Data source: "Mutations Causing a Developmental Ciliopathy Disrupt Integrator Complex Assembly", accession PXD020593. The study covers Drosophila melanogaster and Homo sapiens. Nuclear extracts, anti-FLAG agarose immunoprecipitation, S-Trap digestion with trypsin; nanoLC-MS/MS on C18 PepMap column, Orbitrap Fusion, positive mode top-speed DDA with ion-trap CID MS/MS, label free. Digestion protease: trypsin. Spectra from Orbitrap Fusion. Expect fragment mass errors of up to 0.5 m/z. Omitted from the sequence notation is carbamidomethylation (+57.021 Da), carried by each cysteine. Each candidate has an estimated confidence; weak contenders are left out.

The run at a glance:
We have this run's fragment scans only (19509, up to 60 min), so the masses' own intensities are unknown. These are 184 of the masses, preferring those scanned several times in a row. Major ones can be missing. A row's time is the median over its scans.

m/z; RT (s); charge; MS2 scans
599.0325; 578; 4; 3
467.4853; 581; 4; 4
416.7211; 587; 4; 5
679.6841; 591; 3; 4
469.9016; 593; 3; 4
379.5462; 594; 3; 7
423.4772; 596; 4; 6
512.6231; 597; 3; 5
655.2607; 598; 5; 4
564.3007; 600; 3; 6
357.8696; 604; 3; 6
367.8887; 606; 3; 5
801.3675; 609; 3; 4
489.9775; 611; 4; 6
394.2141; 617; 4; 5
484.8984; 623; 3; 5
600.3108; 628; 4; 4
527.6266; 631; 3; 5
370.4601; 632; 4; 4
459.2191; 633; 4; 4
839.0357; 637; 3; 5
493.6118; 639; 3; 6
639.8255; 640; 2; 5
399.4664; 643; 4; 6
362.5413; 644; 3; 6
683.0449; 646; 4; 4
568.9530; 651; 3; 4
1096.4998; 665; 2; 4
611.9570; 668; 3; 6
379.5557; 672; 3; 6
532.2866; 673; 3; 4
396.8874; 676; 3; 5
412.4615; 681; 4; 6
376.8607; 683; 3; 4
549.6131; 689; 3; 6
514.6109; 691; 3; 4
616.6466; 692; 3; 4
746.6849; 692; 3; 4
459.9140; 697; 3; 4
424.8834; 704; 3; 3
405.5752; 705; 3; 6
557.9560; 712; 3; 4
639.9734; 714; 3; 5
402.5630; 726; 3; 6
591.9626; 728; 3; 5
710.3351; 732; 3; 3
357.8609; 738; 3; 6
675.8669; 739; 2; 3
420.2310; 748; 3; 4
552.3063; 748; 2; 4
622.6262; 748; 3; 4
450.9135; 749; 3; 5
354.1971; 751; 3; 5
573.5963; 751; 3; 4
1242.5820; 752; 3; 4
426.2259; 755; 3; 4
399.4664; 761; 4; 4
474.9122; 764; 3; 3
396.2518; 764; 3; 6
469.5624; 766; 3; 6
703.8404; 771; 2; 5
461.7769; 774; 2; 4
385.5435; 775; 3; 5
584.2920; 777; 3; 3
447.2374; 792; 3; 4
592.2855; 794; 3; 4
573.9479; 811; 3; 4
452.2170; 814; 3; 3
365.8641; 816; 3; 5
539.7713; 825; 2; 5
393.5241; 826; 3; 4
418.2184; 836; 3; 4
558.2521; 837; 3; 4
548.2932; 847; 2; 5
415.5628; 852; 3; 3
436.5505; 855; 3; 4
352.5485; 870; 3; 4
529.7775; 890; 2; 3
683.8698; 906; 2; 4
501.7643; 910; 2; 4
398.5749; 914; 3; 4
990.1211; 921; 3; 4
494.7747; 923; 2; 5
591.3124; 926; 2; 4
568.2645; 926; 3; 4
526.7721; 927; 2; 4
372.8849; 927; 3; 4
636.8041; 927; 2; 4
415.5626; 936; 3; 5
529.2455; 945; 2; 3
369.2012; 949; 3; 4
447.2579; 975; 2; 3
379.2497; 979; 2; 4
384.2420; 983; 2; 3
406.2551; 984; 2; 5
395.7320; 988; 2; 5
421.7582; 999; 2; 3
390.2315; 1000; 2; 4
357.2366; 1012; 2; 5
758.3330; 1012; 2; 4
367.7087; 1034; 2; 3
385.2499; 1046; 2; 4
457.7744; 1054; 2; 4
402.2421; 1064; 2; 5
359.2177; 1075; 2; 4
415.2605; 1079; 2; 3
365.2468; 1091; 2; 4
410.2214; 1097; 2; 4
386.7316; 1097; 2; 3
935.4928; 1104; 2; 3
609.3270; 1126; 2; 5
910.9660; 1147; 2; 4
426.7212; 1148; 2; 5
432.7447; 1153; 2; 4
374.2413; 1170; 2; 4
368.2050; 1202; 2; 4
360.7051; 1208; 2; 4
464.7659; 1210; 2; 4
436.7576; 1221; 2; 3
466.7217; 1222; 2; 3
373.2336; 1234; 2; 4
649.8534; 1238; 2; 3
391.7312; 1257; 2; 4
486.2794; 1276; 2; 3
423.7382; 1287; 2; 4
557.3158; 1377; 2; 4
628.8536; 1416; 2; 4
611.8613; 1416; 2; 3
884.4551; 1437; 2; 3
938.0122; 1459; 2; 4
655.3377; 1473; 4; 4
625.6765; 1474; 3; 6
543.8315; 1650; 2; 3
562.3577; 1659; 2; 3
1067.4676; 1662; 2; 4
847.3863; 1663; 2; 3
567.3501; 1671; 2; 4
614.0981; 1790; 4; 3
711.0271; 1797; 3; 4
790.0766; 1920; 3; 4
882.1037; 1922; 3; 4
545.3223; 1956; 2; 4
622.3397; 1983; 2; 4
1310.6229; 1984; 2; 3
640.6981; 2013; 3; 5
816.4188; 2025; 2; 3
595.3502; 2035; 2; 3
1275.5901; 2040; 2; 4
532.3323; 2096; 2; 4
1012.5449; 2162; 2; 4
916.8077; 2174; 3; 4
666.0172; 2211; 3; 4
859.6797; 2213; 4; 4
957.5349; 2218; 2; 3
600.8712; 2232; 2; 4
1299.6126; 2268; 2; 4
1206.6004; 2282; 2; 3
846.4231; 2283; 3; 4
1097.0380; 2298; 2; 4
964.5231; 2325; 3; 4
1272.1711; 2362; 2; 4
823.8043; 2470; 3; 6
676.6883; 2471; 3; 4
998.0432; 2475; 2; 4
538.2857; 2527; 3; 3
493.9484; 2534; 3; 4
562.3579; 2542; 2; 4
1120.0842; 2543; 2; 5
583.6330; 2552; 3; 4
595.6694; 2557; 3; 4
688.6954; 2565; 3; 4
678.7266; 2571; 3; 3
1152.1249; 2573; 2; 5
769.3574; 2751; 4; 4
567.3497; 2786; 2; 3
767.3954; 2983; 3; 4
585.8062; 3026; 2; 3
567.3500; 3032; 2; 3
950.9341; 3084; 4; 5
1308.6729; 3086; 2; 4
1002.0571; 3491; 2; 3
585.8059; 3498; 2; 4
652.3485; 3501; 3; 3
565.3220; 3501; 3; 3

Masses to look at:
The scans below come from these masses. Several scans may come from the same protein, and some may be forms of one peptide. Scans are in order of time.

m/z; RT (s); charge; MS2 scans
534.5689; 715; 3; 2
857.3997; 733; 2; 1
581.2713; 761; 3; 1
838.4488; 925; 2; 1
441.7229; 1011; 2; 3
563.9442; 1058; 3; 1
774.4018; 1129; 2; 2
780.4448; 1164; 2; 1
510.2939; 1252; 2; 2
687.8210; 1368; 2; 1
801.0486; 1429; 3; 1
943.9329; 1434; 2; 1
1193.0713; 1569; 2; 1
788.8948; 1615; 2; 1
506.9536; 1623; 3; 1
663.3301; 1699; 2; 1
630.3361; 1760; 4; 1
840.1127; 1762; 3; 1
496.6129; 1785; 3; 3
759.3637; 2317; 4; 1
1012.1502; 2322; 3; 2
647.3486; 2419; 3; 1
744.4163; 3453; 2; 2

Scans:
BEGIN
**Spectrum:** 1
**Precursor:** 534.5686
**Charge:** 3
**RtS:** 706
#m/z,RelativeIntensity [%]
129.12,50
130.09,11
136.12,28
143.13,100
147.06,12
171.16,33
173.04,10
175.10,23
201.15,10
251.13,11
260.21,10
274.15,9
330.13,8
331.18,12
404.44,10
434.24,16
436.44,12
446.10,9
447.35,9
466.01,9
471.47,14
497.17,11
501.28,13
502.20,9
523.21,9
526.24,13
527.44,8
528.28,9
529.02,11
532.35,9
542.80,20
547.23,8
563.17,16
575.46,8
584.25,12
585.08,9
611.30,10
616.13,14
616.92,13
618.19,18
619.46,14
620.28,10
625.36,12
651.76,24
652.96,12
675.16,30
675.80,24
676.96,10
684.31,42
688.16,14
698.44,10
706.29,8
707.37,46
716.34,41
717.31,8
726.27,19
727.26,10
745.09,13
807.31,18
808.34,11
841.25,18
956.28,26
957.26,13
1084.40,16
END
Peptide call: AVEAM[Oxidation]KDDYECVR (very high)
From: Integrator complex subunit 4 (IntS4, Q9W3E1, Drosophila melanogaster)
Fragment matches:
143.13 a2
707.37 y11-H2O++
716.34 y11++
171.16 b2
136.12 Imm-Y
956.28 y7
651.76 y10++
175.10 y1
542.80 y8++
726.27 y5
841.25 y6
563.17 y4
1084.40 y8
434.24 y3
616.13 y9++
957.26 y7 iso1
727.26 y5 iso1
274.15 y2

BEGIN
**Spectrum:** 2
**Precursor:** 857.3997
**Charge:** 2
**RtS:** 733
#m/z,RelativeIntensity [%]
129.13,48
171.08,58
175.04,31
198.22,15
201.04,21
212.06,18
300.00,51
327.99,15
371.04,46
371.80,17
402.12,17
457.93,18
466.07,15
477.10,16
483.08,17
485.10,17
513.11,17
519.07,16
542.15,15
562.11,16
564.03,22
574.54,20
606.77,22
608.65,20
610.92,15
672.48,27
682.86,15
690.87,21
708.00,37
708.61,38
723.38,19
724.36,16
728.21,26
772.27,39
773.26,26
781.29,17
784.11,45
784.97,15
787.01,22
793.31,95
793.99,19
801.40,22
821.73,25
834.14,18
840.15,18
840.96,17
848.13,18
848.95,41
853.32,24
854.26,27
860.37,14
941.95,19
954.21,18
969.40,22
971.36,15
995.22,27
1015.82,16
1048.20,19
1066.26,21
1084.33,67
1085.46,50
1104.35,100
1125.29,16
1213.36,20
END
Relative to scan 1, this peptide measures about 112.10 Da heavier. Recurring here: that scan's b2. Moved by the same mass, divided by the ion's charge: scan 1's y9++ to 672.48 (y10++ here), y10++ to 708.00 (y11++ here), y11++ to 772.27 (y12++ here).
Peptide call: AVEAMKDDYECVRK (very high)
From: Integrator complex subunit 4 (IntS4, Q9W3E1, Drosophila melanogaster)
Fragment matches:
1084.33 y8
171.08 b2
300.00 b3
1085.46 y8 iso1
371.04 b4
772.27 y12++
708.00 y11++
854.26 y6
672.48 y10++
728.21 b7-NH3
821.73 y13++
969.40 y7
606.77 y9++
848.13 parent-H2O++
402.12 y3
485.10 y7++ or b5-NH3
562.11 y4
860.37 b8

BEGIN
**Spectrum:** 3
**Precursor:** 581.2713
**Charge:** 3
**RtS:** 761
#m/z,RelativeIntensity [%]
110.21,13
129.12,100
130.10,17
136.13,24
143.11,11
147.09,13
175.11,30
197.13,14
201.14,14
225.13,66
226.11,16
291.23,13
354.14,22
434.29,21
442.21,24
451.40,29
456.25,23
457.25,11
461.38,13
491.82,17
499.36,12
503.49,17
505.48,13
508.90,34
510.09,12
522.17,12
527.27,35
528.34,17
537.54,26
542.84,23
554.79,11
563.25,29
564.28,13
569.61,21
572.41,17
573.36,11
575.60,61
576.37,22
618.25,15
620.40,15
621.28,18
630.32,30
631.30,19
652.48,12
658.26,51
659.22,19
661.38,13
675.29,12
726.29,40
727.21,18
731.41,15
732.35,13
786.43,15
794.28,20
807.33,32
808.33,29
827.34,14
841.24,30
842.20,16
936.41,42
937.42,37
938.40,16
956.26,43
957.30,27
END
Compared with scan 1, this peptide measures about 140.11 Da heavier. Recurring here: that scan's y1, y3, y4, y5, y6, y7 and y8++.
Peptide call: RAVEAMKDDYECVR (very high)
From: Integrator complex subunit 4 (IntS4, Q9W3E1, Drosophila melanogaster)
Fragment matches:
129.12 a1
575.60 parent-H2O+++
658.26 b6
956.26 y7
726.29 y5
527.27 b5
508.90 b9++
841.24 y6
175.11 y1
630.32 a6
451.40 b8++
563.25 y4
957.30 y7 iso1
136.13 Imm-Y
442.21 b8-H2O++
542.84 y8++
456.25 b4
434.29 y3
659.22 b6 iso1
727.21 y5 iso1
842.20 y6 iso1
786.43 b7
564.28 y4 iso1

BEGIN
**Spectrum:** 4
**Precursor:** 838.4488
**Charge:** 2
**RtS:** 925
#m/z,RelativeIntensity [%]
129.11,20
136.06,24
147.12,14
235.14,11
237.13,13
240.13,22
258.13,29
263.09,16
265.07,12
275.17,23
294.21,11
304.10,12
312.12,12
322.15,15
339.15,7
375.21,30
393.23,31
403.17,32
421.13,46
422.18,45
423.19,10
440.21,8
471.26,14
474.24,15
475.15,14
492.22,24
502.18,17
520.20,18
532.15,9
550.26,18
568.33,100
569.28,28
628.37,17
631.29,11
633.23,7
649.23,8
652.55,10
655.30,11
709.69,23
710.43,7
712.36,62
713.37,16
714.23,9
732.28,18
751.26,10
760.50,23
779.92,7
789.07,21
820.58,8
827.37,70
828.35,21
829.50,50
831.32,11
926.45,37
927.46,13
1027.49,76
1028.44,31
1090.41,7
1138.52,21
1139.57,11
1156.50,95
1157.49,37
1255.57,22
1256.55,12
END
Peptide call: VGTYVETVDGSPPVKK (very high)
From: Integrator complex subunit 4 (IntS4, Q9W3E1, Drosophila melanogaster)
Fragment matches:
568.33 y5
1156.50 y11
1027.49 y10
827.37 y8
712.36 y7
829.50 parent-H2O++
421.13 b4
926.45 y9
1157.49 y11 iso1
403.17 b4-H2O
1028.44 y10 iso1
393.23 a4
258.13 b3 or y2-NH3
569.28 y5 iso1
492.22 a5
136.06 Imm-Y
275.17 y2
760.50 y14++
1255.57 y12
240.13 b3-H2O
1138.52 y11-H2O
828.35 y8 iso1
789.07 y15++
129.11 a2 or y1-H2O
732.28 b7-H2O
520.20 b5
550.26 y5-H2O
628.37 y12++
502.18 b5-H2O
713.37 y7 iso1
471.26 y4
147.12 y1
927.46 y9 iso1
1256.55 y12 iso1
831.32 b8-H2O
655.30 y6
1139.57 y11-H2O iso1
631.29 b6-H2O
649.23 b6
779.92 y15-H2O++
1090.41 b11-H2O

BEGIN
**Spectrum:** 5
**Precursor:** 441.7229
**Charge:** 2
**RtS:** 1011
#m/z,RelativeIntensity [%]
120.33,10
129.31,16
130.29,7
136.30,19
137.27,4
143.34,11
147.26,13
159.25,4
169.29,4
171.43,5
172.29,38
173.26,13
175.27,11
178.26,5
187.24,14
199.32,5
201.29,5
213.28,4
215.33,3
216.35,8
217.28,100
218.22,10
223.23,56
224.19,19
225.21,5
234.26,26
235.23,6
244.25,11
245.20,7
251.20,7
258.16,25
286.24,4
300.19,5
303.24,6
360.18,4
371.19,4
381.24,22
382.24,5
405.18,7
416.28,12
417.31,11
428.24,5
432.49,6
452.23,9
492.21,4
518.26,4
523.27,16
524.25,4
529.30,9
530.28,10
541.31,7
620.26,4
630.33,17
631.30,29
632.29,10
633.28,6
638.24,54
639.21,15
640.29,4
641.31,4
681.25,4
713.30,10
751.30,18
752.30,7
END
Peptide call: MIDAAFSK (very high)
From: Integrator complex subunit 4 (IntS4, Q9W3E1, Drosophila melanogaster)
Fragment matches:
217.28 a2
638.24 y6
631.30 b6-H2O
234.26 y2
381.24 y3
751.30 y7
523.27 y5
639.21 y6 iso1
147.26 y1
120.33 Imm-F
632.29 b6-H2O iso1
452.23 y4
752.30 y7 iso1
382.24 y3 iso1
524.25 y5 iso1
620.26 y6-H2O
360.18 b3

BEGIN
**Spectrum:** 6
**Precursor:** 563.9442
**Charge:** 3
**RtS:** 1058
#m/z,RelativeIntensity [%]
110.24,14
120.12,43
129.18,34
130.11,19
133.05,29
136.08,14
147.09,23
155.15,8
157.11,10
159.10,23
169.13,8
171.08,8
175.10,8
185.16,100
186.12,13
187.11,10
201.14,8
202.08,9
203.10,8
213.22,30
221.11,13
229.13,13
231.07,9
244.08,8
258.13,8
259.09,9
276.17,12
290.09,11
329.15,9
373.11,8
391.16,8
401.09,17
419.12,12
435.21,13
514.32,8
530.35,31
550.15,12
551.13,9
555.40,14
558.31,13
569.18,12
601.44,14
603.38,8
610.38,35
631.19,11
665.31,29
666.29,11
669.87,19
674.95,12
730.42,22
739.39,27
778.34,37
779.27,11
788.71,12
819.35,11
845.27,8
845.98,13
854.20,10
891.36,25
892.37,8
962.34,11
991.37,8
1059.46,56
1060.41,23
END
Peptide call: LVEECPALLDDCKK (very high)
From: Protein penguin (peng, O61345, Drosophila melanogaster)
Fragment matches:
185.16 a2
1059.46 y9
778.34 y6
610.38 y10++
129.18 y1-H2O
530.35 y9++
213.22 b2
665.31 y5
739.39 y12++
891.36 y7
147.09 y1
1060.41 y9 iso1
435.21 y3
558.31 parent-H2O+++
788.71 y13++
550.15 y4
674.95 y11++
666.29 y5 iso1
779.27 y6 iso1
962.34 y8
631.19 b5
258.13 y2-NH3
892.37 y7 iso1

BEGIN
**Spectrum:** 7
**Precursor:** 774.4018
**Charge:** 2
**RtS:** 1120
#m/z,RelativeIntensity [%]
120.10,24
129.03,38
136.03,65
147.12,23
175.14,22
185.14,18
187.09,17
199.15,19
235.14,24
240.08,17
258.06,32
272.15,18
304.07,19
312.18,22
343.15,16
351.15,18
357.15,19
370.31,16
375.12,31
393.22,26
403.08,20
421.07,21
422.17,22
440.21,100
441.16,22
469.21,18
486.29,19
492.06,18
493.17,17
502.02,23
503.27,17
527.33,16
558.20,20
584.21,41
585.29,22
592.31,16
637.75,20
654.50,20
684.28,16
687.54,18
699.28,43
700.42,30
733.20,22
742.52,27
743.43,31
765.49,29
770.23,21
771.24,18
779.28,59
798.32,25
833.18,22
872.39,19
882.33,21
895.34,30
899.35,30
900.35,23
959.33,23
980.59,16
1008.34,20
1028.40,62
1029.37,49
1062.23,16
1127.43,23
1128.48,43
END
Relative to scan 4, this peptide measures about 128.09 Da lighter. The peaks in common include scan 4's b4 and y1. Shifted by that mass: that scan's y4 to 343.15 (y3 here), y5 to 440.21 (y4 here), y6 to 527.33 (y5 here), y7 to 584.21 (y6 here), y8 to 699.28 (y7 here).
Peptide call: VGTYVETVDGSPPVK (very high)
From: Integrator complex subunit 4 (IntS4, Q9W3E1, Drosophila melanogaster)
Fragment matches:
440.21 y4
136.03 Imm-Y
1028.40 y10
1029.37 y10 iso1
699.28 y7
584.21 y6
129.03 a2
258.06 b3
899.35 y9
765.49 parent-H2O++
798.32 y8
1127.43 y11
147.12 y1
441.16 y4 iso1
422.17 y4-H2O
882.33 y9-NH3
421.07 b4
403.08 b4-H2O
240.08 b3-H2O
343.15 y3
527.33 y5

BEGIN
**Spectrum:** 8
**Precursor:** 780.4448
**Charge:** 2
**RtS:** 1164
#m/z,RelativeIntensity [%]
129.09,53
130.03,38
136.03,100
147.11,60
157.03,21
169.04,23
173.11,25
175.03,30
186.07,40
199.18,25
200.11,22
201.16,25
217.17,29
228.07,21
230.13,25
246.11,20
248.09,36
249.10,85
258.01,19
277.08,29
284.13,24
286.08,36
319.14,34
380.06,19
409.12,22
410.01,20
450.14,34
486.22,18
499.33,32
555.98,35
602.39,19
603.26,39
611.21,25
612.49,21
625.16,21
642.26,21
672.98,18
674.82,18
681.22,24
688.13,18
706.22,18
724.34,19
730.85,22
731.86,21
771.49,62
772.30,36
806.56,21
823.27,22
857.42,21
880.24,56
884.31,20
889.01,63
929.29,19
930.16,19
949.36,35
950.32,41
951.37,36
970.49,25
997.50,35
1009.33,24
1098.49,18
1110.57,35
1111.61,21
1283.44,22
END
Peptide call: VTPSRTEIIIMATK (very high)
From: Small ribosomal subunit protein uS3 (RpS3, Q06559, Drosophila melanogaster)
Fragment matches:
771.49 parent-H2O++
147.11 y1
129.09 y1-H2O
248.09 y2
1110.57 b10
997.50 b9
555.98 b10++
450.14 y4
319.14 y3
499.33 b9++
173.11 a2
230.13 y2-H2O
201.16 b2
730.85 y13++
1111.61 b10 iso1
642.26 b6
884.31 b8

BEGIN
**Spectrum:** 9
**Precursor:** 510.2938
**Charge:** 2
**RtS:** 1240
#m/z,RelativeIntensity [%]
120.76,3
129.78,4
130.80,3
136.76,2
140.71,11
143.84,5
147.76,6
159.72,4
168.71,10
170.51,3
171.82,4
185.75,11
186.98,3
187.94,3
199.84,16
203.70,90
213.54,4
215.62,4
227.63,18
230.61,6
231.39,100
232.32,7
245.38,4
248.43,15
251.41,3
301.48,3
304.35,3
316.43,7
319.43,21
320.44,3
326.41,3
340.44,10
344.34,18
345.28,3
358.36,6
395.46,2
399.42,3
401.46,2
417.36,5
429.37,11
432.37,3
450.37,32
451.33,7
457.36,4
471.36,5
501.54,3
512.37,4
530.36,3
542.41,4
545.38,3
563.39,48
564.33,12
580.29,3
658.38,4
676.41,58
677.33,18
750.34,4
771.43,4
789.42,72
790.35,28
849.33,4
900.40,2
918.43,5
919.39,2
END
Relative to scan 8, this peptide measures about 540.30 Da lighter. Shared peaks include scan 8's y2, y3 and y4. Moved by the same mass: that scan's b8 to 344.34 (b3 here), b9 to 457.36 (b4 here).
Peptide call: TEIIIMATK (very high)
From: Small ribosomal subunit protein uS3 (RpS3, Q06559, Drosophila melanogaster)
Fragment matches:
231.39 b2
789.42 y7
676.41 y6
563.39 y5
450.37 y4
790.35 y7 iso1
319.43 y3
677.33 y6 iso1
344.34 b3
248.43 y2
564.33 y5 iso1
429.37 a4
451.33 y4 iso1
316.43 a3
457.36 b4
326.41 b3-H2O
432.37 y4-H2O
545.38 y5-H2O

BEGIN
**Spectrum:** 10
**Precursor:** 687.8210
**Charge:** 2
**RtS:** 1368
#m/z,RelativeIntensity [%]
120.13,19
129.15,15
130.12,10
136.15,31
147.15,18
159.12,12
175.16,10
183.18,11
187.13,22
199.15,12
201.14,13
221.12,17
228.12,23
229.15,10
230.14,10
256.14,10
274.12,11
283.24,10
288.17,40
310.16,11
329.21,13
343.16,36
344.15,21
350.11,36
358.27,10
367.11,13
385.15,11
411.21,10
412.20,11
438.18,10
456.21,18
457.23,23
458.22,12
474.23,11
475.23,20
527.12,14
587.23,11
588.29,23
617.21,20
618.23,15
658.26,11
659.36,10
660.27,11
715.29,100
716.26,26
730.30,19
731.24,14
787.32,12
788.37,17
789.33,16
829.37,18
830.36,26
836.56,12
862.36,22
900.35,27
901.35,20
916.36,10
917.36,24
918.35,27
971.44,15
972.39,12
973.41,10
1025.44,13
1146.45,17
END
Peptide call: EGSEAAVICFYK as its M+1 isotope (high); alternatively YGEYFPGTGDLR (very low)
From: Protein penguin (peng, O61345, Drosophila melanogaster)
Fragment matches (best match):
136.15 Imm-Y
900.35 y7
917.36 b9
457.23 y3
187.13 b2
617.21 y4
730.30 y5
120.13 Imm-F
829.37 y6
147.15 y1
456.21 b5-H2O
971.44 y8
527.12 b6-H2O
159.12 a2
385.15 b4-H2O
274.12 b3
310.16 y2
474.23 b5
256.14 b3-H2O

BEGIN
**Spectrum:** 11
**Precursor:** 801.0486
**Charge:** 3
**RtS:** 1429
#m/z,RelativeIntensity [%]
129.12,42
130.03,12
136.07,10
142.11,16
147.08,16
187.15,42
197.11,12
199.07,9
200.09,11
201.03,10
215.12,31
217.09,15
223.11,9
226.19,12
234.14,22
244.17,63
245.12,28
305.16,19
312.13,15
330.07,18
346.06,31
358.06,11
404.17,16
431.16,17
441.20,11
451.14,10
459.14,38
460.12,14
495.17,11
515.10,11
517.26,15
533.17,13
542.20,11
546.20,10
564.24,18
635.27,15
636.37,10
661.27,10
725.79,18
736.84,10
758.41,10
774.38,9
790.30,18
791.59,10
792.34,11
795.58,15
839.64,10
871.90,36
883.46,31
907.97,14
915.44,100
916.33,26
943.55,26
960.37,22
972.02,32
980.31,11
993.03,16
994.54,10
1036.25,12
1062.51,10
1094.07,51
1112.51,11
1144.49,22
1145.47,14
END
Peptide call: ITDEISYEDVEM[Oxidation]GELKEVASK (very high)
From: Integrator complex subunit 4 (IntS4, Q9W3E1, Drosophila melanogaster)
Fragment matches:
915.44 y16++
1094.07 y19++
129.12 y1-H2O
187.15 a2
459.14 b4
871.90 y15++
972.02 y17++
215.12 b2
1144.49 y20++
234.14 y2
960.37 y9
305.16 y3
790.30 y14++
330.07 b3
725.79 y13++
431.16 a4
147.08 y1
404.17 y4
217.09 y2-NH3
312.13 b3-H2O
460.12 b4 iso1
533.17 y5
197.11 b2-H2O
441.20 b4-H2O
136.07 Imm-Y
661.27 y6
774.38 y7

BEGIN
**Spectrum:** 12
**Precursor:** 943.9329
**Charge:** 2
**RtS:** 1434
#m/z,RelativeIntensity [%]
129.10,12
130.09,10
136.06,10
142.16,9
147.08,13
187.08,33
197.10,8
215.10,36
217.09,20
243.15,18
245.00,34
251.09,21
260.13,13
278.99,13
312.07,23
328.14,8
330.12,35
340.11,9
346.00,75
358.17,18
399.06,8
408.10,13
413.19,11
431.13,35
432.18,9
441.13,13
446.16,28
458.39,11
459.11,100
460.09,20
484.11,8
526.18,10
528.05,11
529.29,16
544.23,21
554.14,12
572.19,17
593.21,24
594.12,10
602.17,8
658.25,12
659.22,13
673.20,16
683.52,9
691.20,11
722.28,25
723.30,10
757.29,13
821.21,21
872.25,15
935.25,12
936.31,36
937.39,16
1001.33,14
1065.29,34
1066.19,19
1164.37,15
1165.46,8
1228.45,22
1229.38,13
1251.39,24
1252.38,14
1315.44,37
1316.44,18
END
Against scan 11, this peptide measures about 514.27 Da lighter. Recurring here: that scan's b2, b3, b4 and y1. Moved by the same mass, divided by the ion's charge: scan 11's y7 to 260.13 (y2 here), y9 to 446.16 (y4 here), y16++ to 658.25 (y11++ here).
Peptide call: ITDEISYEDVEM[Oxidation]GELK (very high)
From: Integrator complex subunit 4 (IntS4, Q9W3E1, Drosophila melanogaster)
Fragment matches:
459.11 b4
1315.44 y11
215.10 b2
936.31 y8
330.12 b3
431.13 a4
1065.29 y9
187.08 a2
446.16 y4
722.28 y6
593.21 y5
312.07 b3-H2O
1228.45 y10
821.21 y7
544.23 a5
460.09 b4 iso1
1066.19 y9 iso1
243.15 y2-NH3
1316.44 y11 iso1
572.19 b5
937.39 y8 iso1
260.13 y2
659.22 b6
441.13 b4-H2O
1229.38 y10 iso1
147.08 y1
658.25 y11++
129.10 y1-H2O
554.14 b5-H2O
136.06 Imm-Y
723.30 y6 iso1
594.12 y5 iso1
197.10 b2-H2O
1165.46 b10

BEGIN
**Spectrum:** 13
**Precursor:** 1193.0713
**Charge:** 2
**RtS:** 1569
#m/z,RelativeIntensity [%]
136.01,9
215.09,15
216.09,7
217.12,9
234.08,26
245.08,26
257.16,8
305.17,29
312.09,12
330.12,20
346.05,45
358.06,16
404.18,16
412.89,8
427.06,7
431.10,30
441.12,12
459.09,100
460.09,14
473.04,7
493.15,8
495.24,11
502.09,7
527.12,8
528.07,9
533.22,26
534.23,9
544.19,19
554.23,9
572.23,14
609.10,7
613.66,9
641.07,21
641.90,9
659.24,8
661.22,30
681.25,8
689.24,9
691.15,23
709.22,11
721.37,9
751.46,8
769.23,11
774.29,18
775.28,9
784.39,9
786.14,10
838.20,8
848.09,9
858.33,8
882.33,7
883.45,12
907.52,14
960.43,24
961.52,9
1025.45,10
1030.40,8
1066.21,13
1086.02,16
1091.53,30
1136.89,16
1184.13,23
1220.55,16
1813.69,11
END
Relative to scan 11, this peptide measures about 16.00 Da lighter. Shared peaks include that scan's b4, y2, y3, y4, y5, y6, y7 and y9. Shifted by that mass, divided by the ion's charge: that scan's y16++ to 907.52, y19++ to 1086.02.
Peptide call: ITDEISYEDVEMGELKEVASK (very high)
From: Integrator complex subunit 4 (IntS4, Q9W3E1, Drosophila melanogaster)
Fragment matches:
459.09 b4
431.10 a4
661.22 y6
1091.53 y10
305.17 y3
533.22 y5
234.08 y2
960.43 y9
1184.13 parent-H2O++
330.12 b3
544.19 a5
774.29 y7
404.18 y4
1220.55 y11
1086.02 y19++
215.09 b2
460.09 b4 iso1
572.23 b5
907.52 y16++
312.09 b3-H2O
441.12 b4-H2O
1813.69 y16
961.52 y9 iso1
217.12 y2-NH3
136.01 Imm-Y
534.23 y5 iso1
775.28 y7 iso1
554.23 b5-H2O
659.24 b6

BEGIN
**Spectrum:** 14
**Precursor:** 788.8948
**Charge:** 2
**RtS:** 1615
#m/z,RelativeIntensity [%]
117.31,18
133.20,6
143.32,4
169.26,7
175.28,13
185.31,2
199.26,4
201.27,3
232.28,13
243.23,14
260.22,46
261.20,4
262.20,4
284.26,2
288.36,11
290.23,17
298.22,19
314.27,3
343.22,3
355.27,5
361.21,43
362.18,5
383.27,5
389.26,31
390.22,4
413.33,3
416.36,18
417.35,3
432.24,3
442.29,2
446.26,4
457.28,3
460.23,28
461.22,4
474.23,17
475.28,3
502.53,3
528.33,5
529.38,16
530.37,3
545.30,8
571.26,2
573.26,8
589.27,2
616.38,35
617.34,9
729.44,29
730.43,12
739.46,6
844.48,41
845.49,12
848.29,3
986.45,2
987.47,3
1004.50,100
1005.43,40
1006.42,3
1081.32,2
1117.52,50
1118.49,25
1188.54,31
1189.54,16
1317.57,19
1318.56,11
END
Peptide call: VCEALCDLSLQIR (very high)
From: Integrator complex subunit 4 (IntS4, Q9W3E1, Drosophila melanogaster)
Fragment matches:
1004.50 y8
1117.52 y9
260.22 b2
361.21 a3
844.48 y7
1005.43 y8 iso1
616.38 y5
1188.54 y10
389.26 b3
729.44 y6
460.23 b4
1118.49 y9 iso1
1317.57 y11
416.36 y3
529.38 y4
1189.54 y10 iso1
232.28 a2
175.28 y1
730.43 y6 iso1
845.49 y7 iso1
1318.56 y11 iso1
288.36 y2
617.34 y5 iso1
573.26 b5
545.30 a5
739.46 y12++
461.22 b4 iso1
390.22 b3 iso1
432.24 a4
530.37 y4 iso1
848.29 b7
417.35 y3 iso1
987.47 y8-NH3
986.45 y8-H2O
442.29 b4-H2O

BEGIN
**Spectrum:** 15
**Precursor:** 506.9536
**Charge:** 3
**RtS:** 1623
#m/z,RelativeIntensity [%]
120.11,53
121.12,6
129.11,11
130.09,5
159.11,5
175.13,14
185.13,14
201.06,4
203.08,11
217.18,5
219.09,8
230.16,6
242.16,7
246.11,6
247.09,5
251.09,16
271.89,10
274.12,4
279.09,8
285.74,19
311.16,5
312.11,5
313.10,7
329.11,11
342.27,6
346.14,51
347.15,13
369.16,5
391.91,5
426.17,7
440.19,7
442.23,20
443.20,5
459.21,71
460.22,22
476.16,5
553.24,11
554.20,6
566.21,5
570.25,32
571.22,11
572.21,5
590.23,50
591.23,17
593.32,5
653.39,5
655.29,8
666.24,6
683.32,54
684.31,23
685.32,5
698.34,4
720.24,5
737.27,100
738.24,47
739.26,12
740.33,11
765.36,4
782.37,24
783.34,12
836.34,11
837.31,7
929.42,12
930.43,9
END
Peptide call: KEALQLVFMLGNR (very high)
From: Integrator complex subunit 4 (IntS4, Q9W3E1, Drosophila melanogaster)
Fragment matches:
737.27 y6
459.21 y4
683.32 b6
120.11 Imm-F
346.14 y3
590.23 y5
738.24 y6 iso1
570.25 b5
782.37 b7
684.31 b6 iso1
460.22 y4 iso1
442.23 b4
285.74 b5++
591.23 y5 iso1
175.13 y1
929.42 b8
783.34 b7 iso1
571.22 b5 iso1
553.24 b5-NH3
836.34 y7
329.11 b3
930.43 b8 iso1
837.31 y7 iso1
342.27 b6++
443.20 b4 iso1
311.16 b3-H2O
720.24 y6-NH3
369.16 y6++
391.91 b7++
765.36 b7-NH3

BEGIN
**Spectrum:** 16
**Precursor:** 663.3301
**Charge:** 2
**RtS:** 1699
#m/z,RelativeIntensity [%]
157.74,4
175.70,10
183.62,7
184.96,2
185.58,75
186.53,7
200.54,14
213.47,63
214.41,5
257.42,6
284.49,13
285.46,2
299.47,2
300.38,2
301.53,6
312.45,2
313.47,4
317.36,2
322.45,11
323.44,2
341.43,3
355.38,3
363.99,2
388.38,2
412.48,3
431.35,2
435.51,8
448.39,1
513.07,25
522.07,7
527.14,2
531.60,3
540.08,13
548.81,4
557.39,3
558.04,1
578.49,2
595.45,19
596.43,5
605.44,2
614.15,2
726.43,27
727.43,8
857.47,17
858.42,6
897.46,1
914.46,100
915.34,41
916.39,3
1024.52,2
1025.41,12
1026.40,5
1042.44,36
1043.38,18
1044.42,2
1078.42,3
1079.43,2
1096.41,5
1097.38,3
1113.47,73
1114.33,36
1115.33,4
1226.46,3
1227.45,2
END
Peptide call: VLAQGMMCLFR (very high)
From: Integrator complex subunit 4 (IntS4, Q9W3E1, Drosophila melanogaster)
Fragment matches:
914.46 y7
1113.47 y9
213.47 b2
915.34 y7 iso1
1042.44 y8
1114.33 y9 iso1
726.43 y5
595.45 y4
1043.38 y8 iso1
857.47 y6
284.49 b3
1025.41 y8-NH3
322.45 y2
727.43 y5 iso1
435.51 y3
522.07 y8++
858.42 y6 iso1
1026.40 y8-NH3 iso1
596.43 y4 iso1
557.39 y9++
412.48 b4
614.15 y10++
363.99 y5++
1024.52 y8-H2O

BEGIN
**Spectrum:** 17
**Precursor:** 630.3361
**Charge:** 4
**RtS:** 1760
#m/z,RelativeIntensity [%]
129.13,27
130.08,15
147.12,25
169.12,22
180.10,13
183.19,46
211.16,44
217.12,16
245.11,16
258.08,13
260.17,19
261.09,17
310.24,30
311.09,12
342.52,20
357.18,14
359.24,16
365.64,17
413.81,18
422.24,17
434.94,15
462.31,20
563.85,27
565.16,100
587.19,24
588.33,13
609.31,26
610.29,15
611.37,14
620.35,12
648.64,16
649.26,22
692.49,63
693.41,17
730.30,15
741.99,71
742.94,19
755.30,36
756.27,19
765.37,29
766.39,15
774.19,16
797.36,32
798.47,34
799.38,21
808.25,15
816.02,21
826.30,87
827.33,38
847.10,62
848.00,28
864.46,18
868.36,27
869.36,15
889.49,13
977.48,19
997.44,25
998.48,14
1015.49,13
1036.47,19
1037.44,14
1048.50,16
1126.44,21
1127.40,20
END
Peptide call: AKEEEPAAPLVSGIEEAGMHIVLK (very high)
From: Protein penguin (peng, O61345, Drosophila melanogaster)
Fragment matches:
565.16 y16+++
826.30 b8
741.99 y14++
692.49 y13++
847.10 y16++
827.33 b8 iso1
755.30 b7
798.47 y15++
797.36 y7
563.85 y10++
868.36 y8
609.31 y5
147.12 y1
997.44 y9
587.19 b5
649.26 y12++
1126.44 y10
342.52 b6++
462.31 b9++
756.27 b7 iso1
1036.47 b10
260.17 y2
413.81 b8++
359.24 y3
869.36 y8 iso1
808.25 b8-H2O
998.48 y9 iso1
1037.44 b10 iso1
180.10 y3++
588.33 b5 iso1
620.35 y11++

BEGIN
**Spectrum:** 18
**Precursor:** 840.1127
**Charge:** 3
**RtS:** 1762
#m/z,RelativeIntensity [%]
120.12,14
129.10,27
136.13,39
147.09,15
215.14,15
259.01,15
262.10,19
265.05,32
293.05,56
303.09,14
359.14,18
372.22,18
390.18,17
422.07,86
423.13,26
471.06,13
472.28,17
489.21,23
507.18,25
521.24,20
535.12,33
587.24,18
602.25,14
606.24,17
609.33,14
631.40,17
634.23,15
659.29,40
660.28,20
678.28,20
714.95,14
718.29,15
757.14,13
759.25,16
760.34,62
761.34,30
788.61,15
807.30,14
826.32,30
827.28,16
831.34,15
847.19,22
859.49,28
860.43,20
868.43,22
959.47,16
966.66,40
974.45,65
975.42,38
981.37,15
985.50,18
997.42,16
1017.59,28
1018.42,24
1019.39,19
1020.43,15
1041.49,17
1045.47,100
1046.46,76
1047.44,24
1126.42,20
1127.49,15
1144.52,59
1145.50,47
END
The same neutral mass as scan 17, at another charge and at about the same time. Recurring here: that scan's b8, y1, y3, y5, y8, y9, y10 and y16++.
Peptide call: AKEEEPAAPLVSGIEEAGMHIVLK (high)
From: Protein penguin (peng, O61345, Drosophila melanogaster)
Fragment matches:
966.66 y19++
826.32 b8
129.10 y1-H2O
847.19 y16++
868.43 y8
1126.42 y10
359.14 y3
587.24 b5
631.40 b13-H2O++
472.28 y4
997.42 y9
827.28 b8 iso1
147.09 y1
1127.49 y10 iso1
609.33 y5

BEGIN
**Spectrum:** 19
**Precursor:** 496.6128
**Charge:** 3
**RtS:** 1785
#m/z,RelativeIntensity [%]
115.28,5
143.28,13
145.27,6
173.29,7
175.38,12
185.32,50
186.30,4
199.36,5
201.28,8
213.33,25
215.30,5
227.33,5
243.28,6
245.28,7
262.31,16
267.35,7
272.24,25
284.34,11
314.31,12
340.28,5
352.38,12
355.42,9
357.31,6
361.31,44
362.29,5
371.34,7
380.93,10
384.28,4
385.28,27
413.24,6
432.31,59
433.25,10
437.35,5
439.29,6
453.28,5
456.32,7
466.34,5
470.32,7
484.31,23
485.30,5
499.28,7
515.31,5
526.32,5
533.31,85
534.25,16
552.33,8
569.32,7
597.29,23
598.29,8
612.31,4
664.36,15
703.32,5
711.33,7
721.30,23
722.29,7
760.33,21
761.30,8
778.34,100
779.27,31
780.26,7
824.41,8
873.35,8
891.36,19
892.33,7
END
Peptide call: VLAAELLGGMTAVSR (very high)
From: Integrator complex subunit 4 (IntS4, Q9W3E1, Drosophila melanogaster)
Fragment matches:
778.34 y8
533.31 y5
432.31 y4
185.32 a2
361.31 y3
779.27 y8 iso1
213.33 b2
484.31 b5
597.29 b6
721.30 y7
891.36 y9
262.31 y2
534.25 y5 iso1
664.36 y6
175.38 y1
352.38 y7-H2O++
284.34 b3
380.93 y8-H2O++
433.25 y4 iso1
355.42 b4
824.41 b9
598.29 b6 iso1
722.29 y7 iso1
892.33 y9 iso1
362.29 y3 iso1
485.30 b5 iso1
466.34 b5-H2O
515.31 y5-H2O
384.28 b8++

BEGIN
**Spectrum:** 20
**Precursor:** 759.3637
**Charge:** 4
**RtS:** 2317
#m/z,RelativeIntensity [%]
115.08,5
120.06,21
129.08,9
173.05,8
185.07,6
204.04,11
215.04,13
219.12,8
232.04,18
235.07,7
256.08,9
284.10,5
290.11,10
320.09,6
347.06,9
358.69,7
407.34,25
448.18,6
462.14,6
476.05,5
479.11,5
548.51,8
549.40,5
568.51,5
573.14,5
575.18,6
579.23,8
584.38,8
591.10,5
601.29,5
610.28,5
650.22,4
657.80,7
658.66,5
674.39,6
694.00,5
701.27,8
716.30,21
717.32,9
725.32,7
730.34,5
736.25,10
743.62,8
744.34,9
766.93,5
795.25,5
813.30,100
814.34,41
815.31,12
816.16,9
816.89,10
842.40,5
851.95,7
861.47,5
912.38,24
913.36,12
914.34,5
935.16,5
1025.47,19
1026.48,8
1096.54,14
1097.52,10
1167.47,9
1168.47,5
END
Peptide call: ACDEDEEKLEETVTAFAALVPHMLSTK (very high)
From: Protein penguin (peng, O61345, Drosophila melanogaster)
Fragment matches:
813.30 y7
814.34 y7 iso1
407.34 y7++
912.38 y8
716.30 y6
120.06 Imm-F
1025.47 y9
232.04 b2
1096.54 y10
913.36 y8 iso1
204.04 a2
290.11 y5++
1097.52 y10 iso1
347.06 b3
744.34 y14++
717.32 y6 iso1
129.08 y1-H2O
1167.47 y11
579.23 y5
584.38 y11++
1026.48 y9 iso1
725.32 b12++
358.69 y6++
657.80 y12++
448.18 y4
573.14 b5-H2O
1168.47 y11 iso1
610.28 b10++
476.05 b4
591.10 b5
795.25 y7-H2O

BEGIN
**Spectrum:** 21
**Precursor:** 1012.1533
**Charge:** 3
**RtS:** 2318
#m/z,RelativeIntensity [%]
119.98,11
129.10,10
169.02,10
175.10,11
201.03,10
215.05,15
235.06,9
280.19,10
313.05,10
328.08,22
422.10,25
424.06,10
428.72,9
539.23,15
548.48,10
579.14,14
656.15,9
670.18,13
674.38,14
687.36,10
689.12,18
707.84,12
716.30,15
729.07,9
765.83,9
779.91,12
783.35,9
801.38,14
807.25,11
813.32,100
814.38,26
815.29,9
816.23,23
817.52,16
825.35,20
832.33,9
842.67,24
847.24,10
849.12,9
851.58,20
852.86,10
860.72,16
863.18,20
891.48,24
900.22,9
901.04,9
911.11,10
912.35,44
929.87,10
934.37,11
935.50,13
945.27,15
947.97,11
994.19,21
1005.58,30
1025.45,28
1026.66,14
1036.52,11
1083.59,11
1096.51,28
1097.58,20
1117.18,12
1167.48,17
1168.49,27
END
Same neutral mass as scan 20, in a different charge state and at about the same time. The peaks in common include that scan's y5, y6, y7, y8, y9, y10 and y11.
Peptide call: ACDEDEEKLEETVTAFAALVPHMLSTK (high)
From: Protein penguin (peng, O61345, Drosophila melanogaster)
Fragment matches:
813.32 y7
912.35 y8
1005.58 b18++
1025.45 y9
1096.51 y10
814.38 y7 iso1
816.23 b14-H2O++
825.35 b14++
1097.58 y10 iso1
1167.48 y11
860.72 b15++
716.30 y6
579.14 y5
119.98 Imm-F
934.37 b16++
765.83 b13-H2O++
849.12 b7

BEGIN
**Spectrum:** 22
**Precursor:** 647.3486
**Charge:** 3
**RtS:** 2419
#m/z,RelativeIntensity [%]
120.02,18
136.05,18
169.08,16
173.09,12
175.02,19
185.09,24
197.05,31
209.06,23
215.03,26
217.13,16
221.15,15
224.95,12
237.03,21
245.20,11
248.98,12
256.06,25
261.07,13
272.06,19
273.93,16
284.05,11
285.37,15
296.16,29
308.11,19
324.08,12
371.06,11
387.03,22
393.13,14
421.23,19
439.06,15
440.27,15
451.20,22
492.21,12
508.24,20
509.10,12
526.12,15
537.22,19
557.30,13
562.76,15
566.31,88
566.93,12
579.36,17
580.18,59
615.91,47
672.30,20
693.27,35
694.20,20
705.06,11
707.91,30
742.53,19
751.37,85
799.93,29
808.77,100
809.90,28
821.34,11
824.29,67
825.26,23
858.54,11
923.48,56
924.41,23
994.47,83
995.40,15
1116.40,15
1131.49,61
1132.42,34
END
Peptide call: [Gln->pyro-Glu]-QLVDSALVHAVMLEYLR (very high)
From: Protein penguin (peng, O61345, Drosophila melanogaster)
Fragment matches:
808.77 y14++
566.31 y9++
751.37 y13++
994.47 y8
824.29 y6
1131.49 y9
580.18 y4
923.48 y7
615.91 y10++
693.27 y5
1132.42 y9 iso1
197.05 a2
707.91 y12++
296.16 a3
825.26 y6 iso1
924.41 y7 iso1
451.20 y3
694.20 y5 iso1
508.24 b5-H2O
175.02 y1
136.05 Imm-Y
995.40 y8 iso1
439.06 b4
526.12 b5
324.08 b3
224.95 b2
858.54 y15++

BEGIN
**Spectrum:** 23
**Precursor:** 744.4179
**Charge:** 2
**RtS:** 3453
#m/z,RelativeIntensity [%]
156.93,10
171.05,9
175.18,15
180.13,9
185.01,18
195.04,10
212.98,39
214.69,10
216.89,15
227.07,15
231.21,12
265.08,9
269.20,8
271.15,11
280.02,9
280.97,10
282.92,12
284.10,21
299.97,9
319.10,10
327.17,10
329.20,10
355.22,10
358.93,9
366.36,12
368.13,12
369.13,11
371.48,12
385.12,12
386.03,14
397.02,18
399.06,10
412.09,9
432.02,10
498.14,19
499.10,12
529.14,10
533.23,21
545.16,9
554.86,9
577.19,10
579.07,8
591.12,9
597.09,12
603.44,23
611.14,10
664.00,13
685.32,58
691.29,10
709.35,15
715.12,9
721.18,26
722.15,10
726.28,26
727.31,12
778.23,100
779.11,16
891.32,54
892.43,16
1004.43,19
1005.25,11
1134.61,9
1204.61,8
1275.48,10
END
The same neutral mass as scan 19, at another charge, but 28 min later. Shared peaks include scan 19's b3, b4, b6, y4, y5, y7, y8 and y9.
Peptide call: VLAAELLGGMTAVSR (very high)
From: Integrator complex subunit 4 (IntS4, Q9W3E1, Drosophila melanogaster)
Fragment matches:
778.23 y8
891.32 y9
212.98 b2
721.18 y7
533.23 y5
284.10 b3
1004.43 y10
185.01 a2
892.43 y9 iso1
779.11 y8 iso1
597.09 b6
1005.25 y10 iso1
195.04 b2-H2O
156.93 y1-H2O
722.15 y7 iso1
432.02 y4
355.22 b4
327.17 a4
1275.48 y13
1204.61 y12

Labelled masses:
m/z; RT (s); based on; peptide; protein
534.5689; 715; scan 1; AVEAM[Oxidation]KDDYECVR; IntS4
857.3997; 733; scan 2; AVEAMKDDYECVRK; IntS4
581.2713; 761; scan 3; RAVEAMKDDYECVR; IntS4
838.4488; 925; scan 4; VGTYVETVDGSPPVKK; IntS4
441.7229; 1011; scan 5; MIDAAFSK; IntS4
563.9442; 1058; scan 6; LVEECPALLDDCKK; peng
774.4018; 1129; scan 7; VGTYVETVDGSPPVK; IntS4
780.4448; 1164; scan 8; VTPSRTEIIIMATK; RpS3
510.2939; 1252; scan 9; TEIIIMATK; RpS3
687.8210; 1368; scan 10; EGSEAAVICFYK as its M+1 isotope; peng
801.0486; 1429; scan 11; ITDEISYEDVEM[Oxidation]GELKEVASK; IntS4
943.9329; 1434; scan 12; ITDEISYEDVEM[Oxidation]GELK; IntS4
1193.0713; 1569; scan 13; ITDEISYEDVEMGELKEVASK; IntS4
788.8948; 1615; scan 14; VCEALCDLSLQIR; IntS4
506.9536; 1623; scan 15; KEALQLVFMLGNR; IntS4
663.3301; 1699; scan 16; VLAQGMMCLFR; IntS4
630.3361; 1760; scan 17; AKEEEPAAPLVSGIEEAGMHIVLK; peng
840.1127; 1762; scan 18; AKEEEPAAPLVSGIEEAGMHIVLK; peng
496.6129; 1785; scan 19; VLAAELLGGMTAVSR; IntS4
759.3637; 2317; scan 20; ACDEDEEKLEETVTAFAALVPHMLSTK; peng
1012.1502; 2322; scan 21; ACDEDEEKLEETVTAFAALVPHMLSTK; peng
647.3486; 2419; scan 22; [Gln->pyro-Glu]-QLVDSALVHAVMLEYLR; peng
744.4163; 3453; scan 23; VLAAELLGGMTAVSR; IntS4

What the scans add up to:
- Scans 1, 2, 3, 4, 5, 7, 11, 12, 13, 14, 15, 16, 19 and 23: 12 peptides of Integrator complex subunit 4 (IntS4, Q9W3E1, Drosophila melanogaster). These scans cover residues 9-24, 114-134, 190-200, 293-319 and 336-371 of its 1022 residues.
- Scans 6, 10, 17, 18, 20, 21 and 22: 5 peptides of Protein penguin (peng, O61345, Drosophila melanogaster). These scans cover residues 321-376, 627-650 and 693-706 of its 737 residues.
- Scans 8 and 9: 2 peptides of Small ribosomal subunit protein uS3 (RpS3, Q06559, Drosophila melanogaster). These scans cover residues 43-56 of its 246 residues.